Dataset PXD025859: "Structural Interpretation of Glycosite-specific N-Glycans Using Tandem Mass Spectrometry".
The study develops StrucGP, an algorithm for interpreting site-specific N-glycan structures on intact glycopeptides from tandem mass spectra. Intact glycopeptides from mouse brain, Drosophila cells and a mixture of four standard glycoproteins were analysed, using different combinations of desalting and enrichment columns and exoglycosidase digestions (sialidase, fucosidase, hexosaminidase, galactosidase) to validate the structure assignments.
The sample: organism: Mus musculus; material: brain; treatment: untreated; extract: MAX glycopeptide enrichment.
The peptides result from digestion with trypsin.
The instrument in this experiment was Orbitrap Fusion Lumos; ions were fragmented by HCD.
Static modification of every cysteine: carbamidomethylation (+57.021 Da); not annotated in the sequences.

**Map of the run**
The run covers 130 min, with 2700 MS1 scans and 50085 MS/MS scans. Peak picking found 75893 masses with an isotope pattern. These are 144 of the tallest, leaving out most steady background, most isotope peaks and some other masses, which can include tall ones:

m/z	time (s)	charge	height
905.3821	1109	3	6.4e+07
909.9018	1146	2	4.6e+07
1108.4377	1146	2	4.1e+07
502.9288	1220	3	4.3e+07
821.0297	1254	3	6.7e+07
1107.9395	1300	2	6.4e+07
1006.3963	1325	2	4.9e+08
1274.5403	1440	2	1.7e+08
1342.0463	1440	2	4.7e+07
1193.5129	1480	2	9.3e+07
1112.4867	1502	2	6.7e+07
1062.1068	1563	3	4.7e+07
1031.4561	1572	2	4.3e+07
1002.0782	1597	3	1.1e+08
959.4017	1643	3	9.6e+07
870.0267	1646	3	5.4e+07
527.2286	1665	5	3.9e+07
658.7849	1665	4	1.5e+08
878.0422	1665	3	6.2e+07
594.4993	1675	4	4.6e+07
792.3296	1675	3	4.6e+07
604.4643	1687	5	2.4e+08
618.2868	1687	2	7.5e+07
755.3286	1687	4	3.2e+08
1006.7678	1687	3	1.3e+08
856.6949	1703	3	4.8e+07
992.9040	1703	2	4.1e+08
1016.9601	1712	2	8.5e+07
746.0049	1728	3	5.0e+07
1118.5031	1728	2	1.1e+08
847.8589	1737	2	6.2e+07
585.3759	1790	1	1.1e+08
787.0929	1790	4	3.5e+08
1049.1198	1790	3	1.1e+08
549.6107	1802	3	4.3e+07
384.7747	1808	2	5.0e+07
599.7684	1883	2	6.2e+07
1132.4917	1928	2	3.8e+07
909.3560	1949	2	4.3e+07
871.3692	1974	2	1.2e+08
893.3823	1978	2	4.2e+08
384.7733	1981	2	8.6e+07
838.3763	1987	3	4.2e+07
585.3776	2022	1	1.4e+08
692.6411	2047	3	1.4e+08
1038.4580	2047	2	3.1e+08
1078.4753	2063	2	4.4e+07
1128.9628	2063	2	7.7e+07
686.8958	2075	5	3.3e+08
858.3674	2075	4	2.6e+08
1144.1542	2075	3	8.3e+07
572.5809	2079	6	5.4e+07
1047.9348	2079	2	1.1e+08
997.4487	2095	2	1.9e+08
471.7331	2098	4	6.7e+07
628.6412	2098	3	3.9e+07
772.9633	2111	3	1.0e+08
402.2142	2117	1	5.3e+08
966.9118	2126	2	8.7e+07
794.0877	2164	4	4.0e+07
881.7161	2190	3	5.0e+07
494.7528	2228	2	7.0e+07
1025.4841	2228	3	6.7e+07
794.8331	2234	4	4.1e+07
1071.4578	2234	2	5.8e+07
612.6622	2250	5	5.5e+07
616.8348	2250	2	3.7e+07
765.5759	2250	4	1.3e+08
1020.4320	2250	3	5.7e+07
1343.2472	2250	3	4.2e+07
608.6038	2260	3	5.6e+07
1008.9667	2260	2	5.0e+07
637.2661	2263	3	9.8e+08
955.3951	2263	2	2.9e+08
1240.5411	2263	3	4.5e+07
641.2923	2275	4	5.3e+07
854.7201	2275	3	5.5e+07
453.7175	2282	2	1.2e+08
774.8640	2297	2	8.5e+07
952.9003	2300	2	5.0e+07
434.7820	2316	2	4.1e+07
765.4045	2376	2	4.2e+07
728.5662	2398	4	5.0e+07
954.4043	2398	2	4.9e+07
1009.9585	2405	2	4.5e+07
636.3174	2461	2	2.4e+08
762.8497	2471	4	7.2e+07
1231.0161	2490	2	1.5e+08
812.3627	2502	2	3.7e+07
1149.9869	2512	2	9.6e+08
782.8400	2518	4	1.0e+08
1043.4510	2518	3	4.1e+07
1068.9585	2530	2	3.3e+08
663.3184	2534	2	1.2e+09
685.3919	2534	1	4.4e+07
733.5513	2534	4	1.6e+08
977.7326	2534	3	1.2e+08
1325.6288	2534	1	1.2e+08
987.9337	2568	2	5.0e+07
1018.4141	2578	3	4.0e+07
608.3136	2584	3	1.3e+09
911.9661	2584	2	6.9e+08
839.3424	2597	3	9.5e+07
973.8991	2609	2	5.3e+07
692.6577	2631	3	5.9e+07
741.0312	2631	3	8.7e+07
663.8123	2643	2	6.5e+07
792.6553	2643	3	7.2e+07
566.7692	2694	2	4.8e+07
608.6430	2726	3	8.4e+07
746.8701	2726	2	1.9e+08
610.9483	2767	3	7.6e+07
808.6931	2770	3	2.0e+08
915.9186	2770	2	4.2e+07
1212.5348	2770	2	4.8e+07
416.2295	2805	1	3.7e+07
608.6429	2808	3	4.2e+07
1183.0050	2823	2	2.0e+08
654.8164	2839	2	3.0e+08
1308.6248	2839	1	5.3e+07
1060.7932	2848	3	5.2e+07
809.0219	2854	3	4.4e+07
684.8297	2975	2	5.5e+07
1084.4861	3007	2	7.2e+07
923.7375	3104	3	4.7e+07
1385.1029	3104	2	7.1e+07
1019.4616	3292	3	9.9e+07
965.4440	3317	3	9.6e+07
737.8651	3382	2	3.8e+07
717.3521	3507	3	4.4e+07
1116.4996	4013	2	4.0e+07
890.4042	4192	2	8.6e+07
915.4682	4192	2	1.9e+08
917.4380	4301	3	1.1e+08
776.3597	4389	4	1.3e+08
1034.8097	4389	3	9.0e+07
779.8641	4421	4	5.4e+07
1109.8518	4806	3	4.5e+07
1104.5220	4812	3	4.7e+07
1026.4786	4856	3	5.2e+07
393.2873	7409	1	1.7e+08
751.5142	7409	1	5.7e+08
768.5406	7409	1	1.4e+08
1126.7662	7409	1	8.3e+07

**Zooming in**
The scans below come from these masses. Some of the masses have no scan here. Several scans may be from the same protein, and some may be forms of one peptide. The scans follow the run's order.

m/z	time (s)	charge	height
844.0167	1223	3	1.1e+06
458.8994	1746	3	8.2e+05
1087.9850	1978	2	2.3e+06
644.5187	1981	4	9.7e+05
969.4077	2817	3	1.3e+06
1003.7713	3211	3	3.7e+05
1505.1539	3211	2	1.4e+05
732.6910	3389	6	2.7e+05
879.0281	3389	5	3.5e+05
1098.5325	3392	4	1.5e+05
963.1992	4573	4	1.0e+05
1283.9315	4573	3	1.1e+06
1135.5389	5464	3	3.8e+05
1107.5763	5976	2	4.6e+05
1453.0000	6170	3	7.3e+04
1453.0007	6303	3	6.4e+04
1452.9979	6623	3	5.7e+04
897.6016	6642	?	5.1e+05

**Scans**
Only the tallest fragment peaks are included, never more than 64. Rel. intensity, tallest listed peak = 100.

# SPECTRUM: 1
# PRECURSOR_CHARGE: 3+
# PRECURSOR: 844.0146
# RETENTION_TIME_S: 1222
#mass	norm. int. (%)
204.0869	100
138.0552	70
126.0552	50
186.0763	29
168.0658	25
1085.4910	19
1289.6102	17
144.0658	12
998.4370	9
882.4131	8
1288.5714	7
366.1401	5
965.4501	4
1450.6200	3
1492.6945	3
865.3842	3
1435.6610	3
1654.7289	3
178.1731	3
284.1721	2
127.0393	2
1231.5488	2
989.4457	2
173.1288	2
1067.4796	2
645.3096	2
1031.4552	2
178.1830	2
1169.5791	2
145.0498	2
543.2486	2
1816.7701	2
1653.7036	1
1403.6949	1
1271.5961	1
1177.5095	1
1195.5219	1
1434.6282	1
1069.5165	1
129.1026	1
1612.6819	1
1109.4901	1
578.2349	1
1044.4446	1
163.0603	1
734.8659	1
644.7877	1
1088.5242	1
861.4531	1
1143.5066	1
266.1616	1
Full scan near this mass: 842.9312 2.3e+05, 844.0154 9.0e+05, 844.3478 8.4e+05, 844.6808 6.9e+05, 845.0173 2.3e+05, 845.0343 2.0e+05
Annotation: none made
Peptide: unidentified

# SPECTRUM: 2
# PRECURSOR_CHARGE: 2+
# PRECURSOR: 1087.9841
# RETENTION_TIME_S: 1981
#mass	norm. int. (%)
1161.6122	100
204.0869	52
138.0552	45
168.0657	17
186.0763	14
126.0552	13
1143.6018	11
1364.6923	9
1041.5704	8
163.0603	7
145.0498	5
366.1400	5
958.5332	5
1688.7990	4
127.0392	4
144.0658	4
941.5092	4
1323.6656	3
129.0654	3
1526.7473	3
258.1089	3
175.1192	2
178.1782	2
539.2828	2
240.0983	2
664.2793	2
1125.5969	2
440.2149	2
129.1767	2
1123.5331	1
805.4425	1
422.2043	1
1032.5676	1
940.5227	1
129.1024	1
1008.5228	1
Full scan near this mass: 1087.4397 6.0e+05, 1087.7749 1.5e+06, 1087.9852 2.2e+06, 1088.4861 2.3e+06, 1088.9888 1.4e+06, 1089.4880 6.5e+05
Annotation:
175.1192  y1
258.1089  b2
240.0983  b2-H2O
440.2149  b4-H2O
539.2828  b5-H2O
138.0552  HexNAc fragment oxonium
144.0658  HexNAc fragment oxonium
168.0657  HexNAc-2H2O oxonium
186.0763  HexNAc-H2O oxonium
204.0869  HexNAc oxonium
366.1400  HexHexNAc oxonium
958.5332  Y0
1161.6122  Y1
1364.6923  Y2
1526.7473  Y3
1688.7990  Y4
Peptide: EQVTVIN(HexNAc2Hex5)R, 90%

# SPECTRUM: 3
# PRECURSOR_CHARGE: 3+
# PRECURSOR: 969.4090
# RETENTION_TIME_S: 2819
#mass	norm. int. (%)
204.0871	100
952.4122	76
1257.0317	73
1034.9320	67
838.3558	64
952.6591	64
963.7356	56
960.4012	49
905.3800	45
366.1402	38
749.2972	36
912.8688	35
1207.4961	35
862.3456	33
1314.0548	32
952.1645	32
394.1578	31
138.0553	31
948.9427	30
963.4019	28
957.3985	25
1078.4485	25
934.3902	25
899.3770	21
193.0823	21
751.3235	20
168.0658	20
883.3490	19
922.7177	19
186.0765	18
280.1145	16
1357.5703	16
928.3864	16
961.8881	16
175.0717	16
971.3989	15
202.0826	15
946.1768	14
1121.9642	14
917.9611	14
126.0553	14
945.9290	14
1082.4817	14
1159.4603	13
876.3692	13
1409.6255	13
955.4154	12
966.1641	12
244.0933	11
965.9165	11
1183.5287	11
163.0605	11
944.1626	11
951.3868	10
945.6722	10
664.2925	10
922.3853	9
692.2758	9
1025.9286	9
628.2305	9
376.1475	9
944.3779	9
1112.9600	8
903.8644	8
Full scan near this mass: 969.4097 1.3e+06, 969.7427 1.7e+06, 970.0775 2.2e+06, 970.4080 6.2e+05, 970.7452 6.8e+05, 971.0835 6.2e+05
Annotation:
193.0823  y2
280.1145  y3
394.1578  y4
664.2925  y7
751.3235  y8
838.3558  y9
1082.4817  y11
1183.5287  y12
1409.6255  y14
628.2305  b6
692.2758  b13++
749.2972  b14++
862.3456  b16++
912.8688  b17++
1034.9320  b19++
1078.4485  b20++
1121.9642  b21++
1207.4961  b23++
1257.0317  b24++
1314.0548  b25++
1357.5703  b26++
376.1475  y4-H2O
951.3868  y10-H2O
903.8644  b17-H2O++
960.4012  b18-H2O++
1025.9286  b19-H2O++
1112.9600  b21-H2O++
175.0717  a2
963.4019  precursor-H2O+++
963.7356  precursor-NH3+++
202.0826  NS internal
Peptide: SDNSSHPQKDDGDNPETIMSSGNVNSSS, 90%

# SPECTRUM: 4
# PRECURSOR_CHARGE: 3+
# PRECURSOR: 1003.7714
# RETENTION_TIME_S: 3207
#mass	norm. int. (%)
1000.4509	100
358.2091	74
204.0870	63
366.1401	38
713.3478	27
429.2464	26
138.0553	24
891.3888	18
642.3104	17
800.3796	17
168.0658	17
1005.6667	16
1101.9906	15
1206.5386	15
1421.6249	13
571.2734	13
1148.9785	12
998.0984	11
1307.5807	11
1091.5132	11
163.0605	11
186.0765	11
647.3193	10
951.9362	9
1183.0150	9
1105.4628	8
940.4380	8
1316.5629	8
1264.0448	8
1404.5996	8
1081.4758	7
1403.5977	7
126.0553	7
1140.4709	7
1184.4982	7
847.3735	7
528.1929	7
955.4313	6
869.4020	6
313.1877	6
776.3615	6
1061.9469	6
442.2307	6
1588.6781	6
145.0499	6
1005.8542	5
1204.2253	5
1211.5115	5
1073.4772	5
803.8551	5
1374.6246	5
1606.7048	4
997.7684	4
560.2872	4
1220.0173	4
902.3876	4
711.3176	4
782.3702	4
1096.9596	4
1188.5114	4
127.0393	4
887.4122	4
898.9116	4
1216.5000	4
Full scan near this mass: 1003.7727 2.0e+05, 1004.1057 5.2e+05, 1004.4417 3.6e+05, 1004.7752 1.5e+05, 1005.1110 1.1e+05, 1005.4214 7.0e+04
Annotation:
358.2091  y3
429.2464  y4
560.2872  y5
647.3193  y6
776.3615  y7
891.3888  y8
1091.5132  y10
1206.5386  y11
1307.5807  y12
1421.6249  y13
711.3176  y13++
1606.7048  y16
803.8551  y16++
847.3735  y17++
1061.9469  y21++
1105.4628  y22++
1148.9785  y23++
1184.4982  y24++
1220.0173  y25++
313.1877  b3
442.2307  b4
571.2734  b5
642.3104  b6
713.3478  b7
800.3796  b8
887.4122  b9
1073.4772  b11
1188.5114  b12
1316.5629  b13
1403.5977  b14
1588.6781  b17
1404.5996  y13-NH3
902.3876  y18-H2O++
1096.9596  y22-NH3++
1140.4709  y23-NH3++
1211.5115  y25-NH3++
782.3702  b8-H2O
869.4020  b9-H2O
940.4380  b10-H2O
997.7684  precursor-H2O+++
998.0984  precursor-NH3+++
Peptide: ALQEEAASSADDQSGGANTDSLDESMAPNK, 99%

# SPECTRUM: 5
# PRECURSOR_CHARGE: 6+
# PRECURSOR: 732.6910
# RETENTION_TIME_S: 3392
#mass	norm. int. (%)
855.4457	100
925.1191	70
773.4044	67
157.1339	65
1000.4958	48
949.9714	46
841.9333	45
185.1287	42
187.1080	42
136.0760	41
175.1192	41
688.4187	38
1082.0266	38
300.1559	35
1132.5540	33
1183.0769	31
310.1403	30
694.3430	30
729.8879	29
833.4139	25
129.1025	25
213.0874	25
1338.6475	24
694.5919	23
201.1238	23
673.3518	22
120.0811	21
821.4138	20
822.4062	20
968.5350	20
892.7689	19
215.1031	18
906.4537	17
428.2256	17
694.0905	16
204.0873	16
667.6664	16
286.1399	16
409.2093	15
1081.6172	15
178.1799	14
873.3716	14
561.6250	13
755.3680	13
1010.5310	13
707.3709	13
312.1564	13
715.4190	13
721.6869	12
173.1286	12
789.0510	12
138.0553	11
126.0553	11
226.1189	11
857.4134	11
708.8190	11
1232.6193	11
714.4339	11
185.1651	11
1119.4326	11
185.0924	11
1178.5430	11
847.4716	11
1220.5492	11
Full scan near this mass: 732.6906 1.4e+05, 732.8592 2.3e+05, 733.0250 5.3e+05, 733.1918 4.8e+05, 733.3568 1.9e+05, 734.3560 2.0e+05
Annotation:
175.1192  y1
833.4139  y8
673.3518  y12++
729.8879  y13++
773.4044  y14++
841.9333  y15++
561.6250  y15+++
906.4537  y16++
949.9714  y17++
1000.4958  y18++
1082.0266  y19++
721.6869  y19+++
1132.5540  y20++
755.3680  y20+++
1183.0769  y21++
789.0510  y21+++
1232.6193  y22++
1338.6475  y24++
892.7689  y24+++
925.1191  y25+++
185.1287  b2
300.1559  b3
157.1339  a2
173.1286  VT-CO internal
185.0924  PD-CO internal
187.1080  DV-CO internal
201.1238  VT internal
213.0874  PD internal
215.1031  DV internal
226.1189  PQ internal
286.1399  ADV internal
310.1403  PPD internal
312.1564  PDV internal
409.2093  PPDV internal
136.0760  immonium Y
Peptide: LADVMAQTHIENHSAPPDVTTYTSEHSIQVERPQGSTTSR, 90%

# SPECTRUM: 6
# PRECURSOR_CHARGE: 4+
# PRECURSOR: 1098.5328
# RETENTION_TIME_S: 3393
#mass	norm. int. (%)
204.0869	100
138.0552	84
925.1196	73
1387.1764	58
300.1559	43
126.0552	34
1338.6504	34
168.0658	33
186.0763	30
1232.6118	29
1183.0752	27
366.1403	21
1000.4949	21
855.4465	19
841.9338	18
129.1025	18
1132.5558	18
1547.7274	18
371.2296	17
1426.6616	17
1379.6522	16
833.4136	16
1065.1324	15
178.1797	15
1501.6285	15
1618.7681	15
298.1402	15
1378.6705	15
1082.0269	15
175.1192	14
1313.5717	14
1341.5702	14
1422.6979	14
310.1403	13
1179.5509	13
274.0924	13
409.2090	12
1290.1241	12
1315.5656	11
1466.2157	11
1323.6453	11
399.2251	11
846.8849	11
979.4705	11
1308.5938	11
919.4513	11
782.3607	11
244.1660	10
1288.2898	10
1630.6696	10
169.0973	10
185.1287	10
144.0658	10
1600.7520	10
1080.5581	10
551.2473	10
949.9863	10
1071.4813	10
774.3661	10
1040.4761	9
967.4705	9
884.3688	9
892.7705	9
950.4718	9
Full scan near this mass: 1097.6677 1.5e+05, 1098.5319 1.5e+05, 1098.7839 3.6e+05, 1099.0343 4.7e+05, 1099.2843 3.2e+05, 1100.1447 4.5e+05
Same neutral mass as scan 5, at another charge and at about the same time. The peaks in common include scan 5's y18++, y19++, y20++, y21++, y22++, y24++, y24+++ and y25+++.
Annotation:
175.1192  y1
833.4136  y8
841.9338  y15++
1000.4949  y18++
1082.0269  y19++
1132.5558  y20++
1183.0752  y21++
1232.6118  y22++
1290.1241  y23++
1338.6504  y24++
892.7705  y24+++
1387.1764  y25++
925.1196  y25+++
1422.6979  y26++
1466.2157  y27++
185.1287  b2
300.1559  b3
399.2251  b4
967.4705  b9
1080.5581  b10
1323.6453  b12
1547.7274  b14
774.3661  b14++
1618.7681  b15
1378.6705  y25-NH3++
1600.7520  b15-H2O
371.2296  a4
169.0973  AP internal
310.1403  PPD internal
409.2090  PPDV internal
Peptide: LADVMAQTHIENHSAPPDVTTYTSEHSIQVERPQGSTTSR, 99%

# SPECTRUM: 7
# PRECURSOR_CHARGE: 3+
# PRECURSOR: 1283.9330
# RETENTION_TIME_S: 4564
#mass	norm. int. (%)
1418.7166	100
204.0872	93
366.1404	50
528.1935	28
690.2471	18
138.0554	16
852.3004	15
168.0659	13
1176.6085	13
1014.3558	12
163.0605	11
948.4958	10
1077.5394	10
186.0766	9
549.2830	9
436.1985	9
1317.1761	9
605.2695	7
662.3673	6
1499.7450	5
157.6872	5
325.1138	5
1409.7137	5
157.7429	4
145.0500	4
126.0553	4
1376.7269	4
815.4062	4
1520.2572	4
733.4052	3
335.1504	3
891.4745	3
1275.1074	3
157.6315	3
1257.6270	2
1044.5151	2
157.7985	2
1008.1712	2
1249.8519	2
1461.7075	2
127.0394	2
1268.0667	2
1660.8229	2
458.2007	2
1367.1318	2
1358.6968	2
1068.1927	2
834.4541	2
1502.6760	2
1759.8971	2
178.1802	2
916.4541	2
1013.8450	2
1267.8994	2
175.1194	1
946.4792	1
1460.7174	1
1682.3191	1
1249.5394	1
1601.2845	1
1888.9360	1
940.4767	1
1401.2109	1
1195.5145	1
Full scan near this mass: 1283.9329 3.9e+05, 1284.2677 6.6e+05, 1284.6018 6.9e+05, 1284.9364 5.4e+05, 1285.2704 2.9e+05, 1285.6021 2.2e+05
Annotation:
175.1194  y1
335.1504  y2
436.1985  y3
549.2830  y4
662.3673  y5
733.4052  y6
834.4541  y7
891.4745  y8
948.4958  y9
1077.5394  y10
1176.6085  y11
1376.7269  y13
458.2007  b5
605.2695  b6
815.4062  b8
916.4541  b9
1044.5151  b10
1257.6270  b12
138.0554  HexNAc fragment oxonium
168.0659  HexNAc-2H2O oxonium
186.0766  HexNAc-H2O oxonium
204.0872  HexNAc oxonium
366.1404  HexHexNAc oxonium
528.1935  Hex2HexNAc oxonium
1013.8450  Y2+++
1317.1761  Y0++
1418.7166  Y1++
1520.2572  Y2++
1601.2845  Y3++
1682.3191  Y4++
Peptide: GSQGQFPLTQN(HexNAc2Hex5)VTVVEGGTAILTCR, 90%

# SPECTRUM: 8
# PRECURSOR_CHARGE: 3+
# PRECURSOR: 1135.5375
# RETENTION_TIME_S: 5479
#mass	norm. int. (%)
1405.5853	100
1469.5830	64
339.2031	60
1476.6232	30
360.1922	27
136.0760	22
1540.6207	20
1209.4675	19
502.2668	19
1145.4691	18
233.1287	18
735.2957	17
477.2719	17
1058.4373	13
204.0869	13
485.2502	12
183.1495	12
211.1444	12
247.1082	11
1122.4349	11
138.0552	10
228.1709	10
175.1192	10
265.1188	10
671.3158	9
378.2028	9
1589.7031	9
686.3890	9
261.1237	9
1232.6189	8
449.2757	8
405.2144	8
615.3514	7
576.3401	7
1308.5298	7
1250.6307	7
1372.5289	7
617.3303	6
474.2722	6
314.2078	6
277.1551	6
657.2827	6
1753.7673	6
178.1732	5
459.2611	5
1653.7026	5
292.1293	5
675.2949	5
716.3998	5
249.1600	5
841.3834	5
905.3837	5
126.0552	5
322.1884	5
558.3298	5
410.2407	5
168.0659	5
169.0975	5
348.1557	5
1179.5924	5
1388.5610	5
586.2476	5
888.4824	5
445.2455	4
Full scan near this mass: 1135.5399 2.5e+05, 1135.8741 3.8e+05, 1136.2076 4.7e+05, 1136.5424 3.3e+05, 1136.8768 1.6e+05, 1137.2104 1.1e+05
Annotation:
175.1192  y1
322.1884  y2
485.2502  y3
671.3158  y5
905.3837  y7
1122.4349  y9
1209.4675  y10
1372.5289  y11
1469.5830  y12
735.2957  y12++
1540.6207  y13
1653.7026  y14
265.1188  b2
378.2028  b3
477.2719  b4
576.3401  b5
1179.5924  b12
1250.6307  b13
841.3834  y7-CH4SO
1058.4373  y9-CH4SO
1145.4691  y10-CH4SO
1308.5298  y11-CH4SO
1405.5853  y12-CH4SO
1476.6232  y13-CH4SO
1589.7031  y14-CH4SO
247.1082  b2-H2O
360.1922  b3-H2O
459.2611  b4-H2O
558.3298  b5-H2O
716.3998  b7-H2O
888.4824  b9-H2O
1232.6189  b13-H2O
449.2757  a4
169.0975  AP internal
183.1495  PL-CO internal
211.1444  PL internal
233.1287  PY-CO internal
249.1600  YL-CO internal
261.1237  PY internal
277.1551  YL internal
292.1293  QY internal
314.2078  TIV internal
339.2031  PLQ internal
348.1557  PYS internal
405.2144  LQY internal
410.2407  APLQ internal
445.2455  YLAP internal
502.2668  PLQY internal
615.3514  PLQYL internal
686.3890  PLQYLA internal
136.0760  immonium Y
Peptide: YTIVVSATASDAAPLQYLAPYSGCSM(ox)GEYFR, 99%

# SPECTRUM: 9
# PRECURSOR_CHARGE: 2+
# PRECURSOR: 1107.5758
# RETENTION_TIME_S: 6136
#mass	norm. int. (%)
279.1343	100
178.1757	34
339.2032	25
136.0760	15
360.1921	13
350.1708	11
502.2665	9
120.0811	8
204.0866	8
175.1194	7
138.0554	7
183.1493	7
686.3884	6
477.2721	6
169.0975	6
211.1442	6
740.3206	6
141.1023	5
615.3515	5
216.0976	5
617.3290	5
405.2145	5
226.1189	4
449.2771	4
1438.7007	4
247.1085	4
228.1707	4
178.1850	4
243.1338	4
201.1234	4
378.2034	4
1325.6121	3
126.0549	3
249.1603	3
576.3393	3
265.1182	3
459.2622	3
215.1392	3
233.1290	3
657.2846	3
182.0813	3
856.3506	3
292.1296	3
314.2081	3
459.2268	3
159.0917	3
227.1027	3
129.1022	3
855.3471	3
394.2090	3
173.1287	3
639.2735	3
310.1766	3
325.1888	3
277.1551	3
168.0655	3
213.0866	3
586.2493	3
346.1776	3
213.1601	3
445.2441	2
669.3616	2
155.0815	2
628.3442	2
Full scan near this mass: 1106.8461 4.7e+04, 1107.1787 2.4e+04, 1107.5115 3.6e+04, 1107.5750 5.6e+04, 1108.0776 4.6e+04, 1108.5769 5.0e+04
Against scan 8, this peptide measures about 1190.45 Da lighter. The peaks in common include scan 8's b2, b3, b4 and b5. Shifted by that mass: scan 8's y11 to 182.0813 (y1 here), y12 to 279.1343 (y2 here), y13 to 350.1708 (y3 here).
Annotation:
182.0813  y1
279.1343  y2
350.1708  y3
265.1182  b2
378.2034  b3
477.2721  b4
576.3393  b5
445.2441  y4-H2O
247.1085  b2-H2O
360.1921  b3-H2O
459.2622  b4-H2O
449.2771  a4
314.2081  TIV internal
339.2032  PLQ internal
405.2145  LQY internal
502.2665  PLQY internal
615.3515  PLQYL internal
686.3884  PLQYLA internal
136.0760  immonium Y
Peptide: YTIVVSATASDAAPLQYLAPY, 90%

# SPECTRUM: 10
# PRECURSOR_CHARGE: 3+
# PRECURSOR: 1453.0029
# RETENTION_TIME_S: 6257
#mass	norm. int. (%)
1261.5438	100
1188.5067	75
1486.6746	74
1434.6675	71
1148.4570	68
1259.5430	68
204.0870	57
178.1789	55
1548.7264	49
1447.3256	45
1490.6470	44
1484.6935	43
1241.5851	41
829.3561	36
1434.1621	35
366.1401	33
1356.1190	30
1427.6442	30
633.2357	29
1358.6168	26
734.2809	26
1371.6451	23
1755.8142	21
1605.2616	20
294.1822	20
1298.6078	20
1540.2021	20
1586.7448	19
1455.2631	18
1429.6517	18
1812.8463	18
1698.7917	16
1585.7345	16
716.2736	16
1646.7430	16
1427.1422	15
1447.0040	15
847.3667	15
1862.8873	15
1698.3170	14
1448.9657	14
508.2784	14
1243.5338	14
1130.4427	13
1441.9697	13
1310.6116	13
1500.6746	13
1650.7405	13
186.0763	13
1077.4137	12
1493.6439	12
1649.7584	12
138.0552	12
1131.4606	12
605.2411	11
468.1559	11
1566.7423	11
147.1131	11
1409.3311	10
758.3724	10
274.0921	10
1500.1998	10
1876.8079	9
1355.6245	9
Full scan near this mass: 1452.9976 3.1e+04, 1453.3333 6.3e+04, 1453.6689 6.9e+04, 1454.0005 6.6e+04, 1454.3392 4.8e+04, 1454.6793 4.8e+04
Annotation:
147.1131  y1
1500.1998  y27++
1188.5067  b11
1259.5430  b12
1358.6168  b13
1585.7345  b15-NH3
1447.0040  precursor-H2O+++
1447.3256  precursor-NH3+++
1586.7448  b15-NH3 isotope
Peptide: (pyro)-QIADFM(ox)ASTSHAVFPTSSMNFSMM(ox)TPINDLHTADSLNLAK, 15%; (pyro)-QIADFM(ox)ASTSHAVFPTSSMNFSM(ox)MTPINDLHTADSLNLAK, 10%; (pyro)-QIADFM(ox)ASTSHAVFPTSSM(ox)NFSMMTPINDLHTADSLNLAK, 10%; (pyro)-QIADFMASTSH(ox)AVFPTSSMNFSMM(ox)TPINDLHTADSLNLAK, 5%

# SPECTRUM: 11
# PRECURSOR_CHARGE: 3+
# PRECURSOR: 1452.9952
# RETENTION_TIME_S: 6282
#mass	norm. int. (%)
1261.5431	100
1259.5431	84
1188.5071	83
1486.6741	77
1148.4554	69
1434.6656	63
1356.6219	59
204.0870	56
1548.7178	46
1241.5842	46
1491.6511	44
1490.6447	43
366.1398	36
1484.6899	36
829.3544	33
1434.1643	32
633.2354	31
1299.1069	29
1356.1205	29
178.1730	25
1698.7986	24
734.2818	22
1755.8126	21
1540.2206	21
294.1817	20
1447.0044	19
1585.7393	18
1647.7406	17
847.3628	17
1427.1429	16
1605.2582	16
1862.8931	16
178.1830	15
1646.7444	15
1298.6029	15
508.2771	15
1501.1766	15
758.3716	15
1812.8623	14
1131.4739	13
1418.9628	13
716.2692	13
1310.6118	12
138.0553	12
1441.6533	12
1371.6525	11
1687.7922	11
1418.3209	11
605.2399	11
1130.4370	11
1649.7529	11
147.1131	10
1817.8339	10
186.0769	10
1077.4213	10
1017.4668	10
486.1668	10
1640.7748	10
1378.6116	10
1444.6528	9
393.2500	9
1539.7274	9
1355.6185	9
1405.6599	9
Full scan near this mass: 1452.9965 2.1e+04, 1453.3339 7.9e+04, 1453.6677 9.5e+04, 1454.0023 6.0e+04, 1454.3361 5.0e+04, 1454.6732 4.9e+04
Annotation:
147.1131  y1
1434.6656  y26++
1755.8126  y32++
847.3628  b8
1687.7922  b16
1548.7178  y28-H2O++
829.3544  b8-H2O
1447.0044  precursor-H2O+++
Peptide: (pyro)-QIADFMASTSHAVFPTSSMNFSM(ox)M(ox)TPINDLHTADSLNLAK, 20%; (pyro)-QIADFMASTSHAVFPTSSM(ox)NFSMM(ox)TPINDLHTADSLNLAK, 20%; (pyro)-QIADFMASTSHAVFPTSSM(ox)NFSM(ox)MTPINDLHTADSLNLAK, 15%; DMHENYMEGLMNLETNNYNMLFDVDGELRKEMSVFK, 5%

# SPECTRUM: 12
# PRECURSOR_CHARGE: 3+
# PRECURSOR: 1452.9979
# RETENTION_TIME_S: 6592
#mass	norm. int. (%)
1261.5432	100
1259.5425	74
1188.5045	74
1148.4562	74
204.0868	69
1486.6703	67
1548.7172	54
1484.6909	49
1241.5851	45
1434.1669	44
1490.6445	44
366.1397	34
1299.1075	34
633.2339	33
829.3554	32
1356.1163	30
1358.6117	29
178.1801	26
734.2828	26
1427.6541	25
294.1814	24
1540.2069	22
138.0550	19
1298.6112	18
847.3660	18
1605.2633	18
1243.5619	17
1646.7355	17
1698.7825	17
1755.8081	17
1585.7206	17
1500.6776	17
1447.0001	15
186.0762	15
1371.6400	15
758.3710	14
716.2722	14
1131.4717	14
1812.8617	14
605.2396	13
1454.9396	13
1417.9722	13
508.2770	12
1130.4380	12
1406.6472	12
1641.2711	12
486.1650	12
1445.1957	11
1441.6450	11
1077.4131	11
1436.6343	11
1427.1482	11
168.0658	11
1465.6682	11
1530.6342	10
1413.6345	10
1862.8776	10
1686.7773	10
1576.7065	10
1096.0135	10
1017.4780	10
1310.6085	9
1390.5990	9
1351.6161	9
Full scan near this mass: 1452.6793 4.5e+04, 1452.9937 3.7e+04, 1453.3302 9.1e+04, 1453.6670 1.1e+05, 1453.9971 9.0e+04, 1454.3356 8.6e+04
Annotation:
847.3660  b8
1188.5045  b11
1259.5425  b12
1358.6117  b13
829.3554  b8-H2O
1585.7206  b15-NH3
1447.0001  precursor-H2O+++
Peptide: (pyro)-QIADFMASTSH(ox)AVFPTSSMNFSMM(ox)TPINDLHTADSLNLAK, 15%; (pyro)-QIADFMASTSH(ox)AVFPTSSMNFSM(ox)MTPINDLHTADSLNLAK, 10%; (pyro)-QIADFM(ox)ASTSHAVFPTSSMNFSMM(ox)TPINDLHTADSLNLAK, 10%; (pyro)-QIADFMASTSH(ox)AVFPTSSM(ox)NFSMMTPINDLHTADSLNLAK, 10%

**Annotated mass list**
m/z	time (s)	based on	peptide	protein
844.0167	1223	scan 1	unassigned	-
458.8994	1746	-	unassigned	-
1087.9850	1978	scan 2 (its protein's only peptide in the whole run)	EQVTVIN(HexNAc2Hex5)R	Il6st (rests on one peptide)
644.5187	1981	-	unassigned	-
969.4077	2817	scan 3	SDNSSHPQKDDGDNPETIMSSGNVNSSS	S1pr1
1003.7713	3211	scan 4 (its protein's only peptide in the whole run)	ALQEEAASSADDQSGGANTDSLDESMAPNK	Adar (rests on one peptide)
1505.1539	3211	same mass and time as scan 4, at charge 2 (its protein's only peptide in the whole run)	ALQEEAASSADDQSGGANTDSLDESMAPNK	Adar (rests on one peptide)
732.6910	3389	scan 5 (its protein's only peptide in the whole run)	LADVMAQTHIENHSAPPDVTTYTSEHSIQVERPQGSTTSR	Dip2c (rests on one peptide)
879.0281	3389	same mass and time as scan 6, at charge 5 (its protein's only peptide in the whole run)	LADVMAQTHIENHSAPPDVTTYTSEHSIQVERPQGSTTSR	Dip2c (rests on one peptide)
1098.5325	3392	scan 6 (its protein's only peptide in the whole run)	LADVMAQTHIENHSAPPDVTTYTSEHSIQVERPQGSTTSR	Dip2c (rests on one peptide)
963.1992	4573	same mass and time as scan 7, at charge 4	GSQGQFPLTQN(HexNAc2Hex5)VTVVEGGTAILTCR	Cadm2
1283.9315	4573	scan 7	GSQGQFPLTQN(HexNAc2Hex5)VTVVEGGTAILTCR	Cadm2
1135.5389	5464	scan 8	YTIVVSATASDAAPLQYLAPYSGCSM(ox)GEYFR	Atp5f1a
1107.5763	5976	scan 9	YTIVVSATASDAAPLQYLAPY	Atp5f1a
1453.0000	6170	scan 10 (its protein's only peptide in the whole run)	(pyro)-QIADFM(ox)ASTSHAVFPTSSMNFSMM(ox)TPINDLHTADSLNLAK (only a guess)	ADD2, if the peptide is right (rests on one peptide)
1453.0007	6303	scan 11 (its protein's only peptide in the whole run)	(pyro)-QIADFMASTSHAVFPTSSMNFSM(ox)M(ox)TPINDLHTADSLNLAK (only a guess)	ADD2, if the peptide is right (rests on one peptide)
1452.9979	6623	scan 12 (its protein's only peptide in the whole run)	(pyro)-QIADFMASTSH(ox)AVFPTSSMNFSMM(ox)TPINDLHTADSLNLAK (only a guess)	ADD2, if the peptide is right (rests on one peptide)
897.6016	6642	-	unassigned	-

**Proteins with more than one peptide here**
- Scans 8 and 9: 2 peptides of ATP synthase F(1) complex subunit alpha, mitochondrial (Atp5f1a, Q03265). These scans cover residues 271-301 of its 553 residues.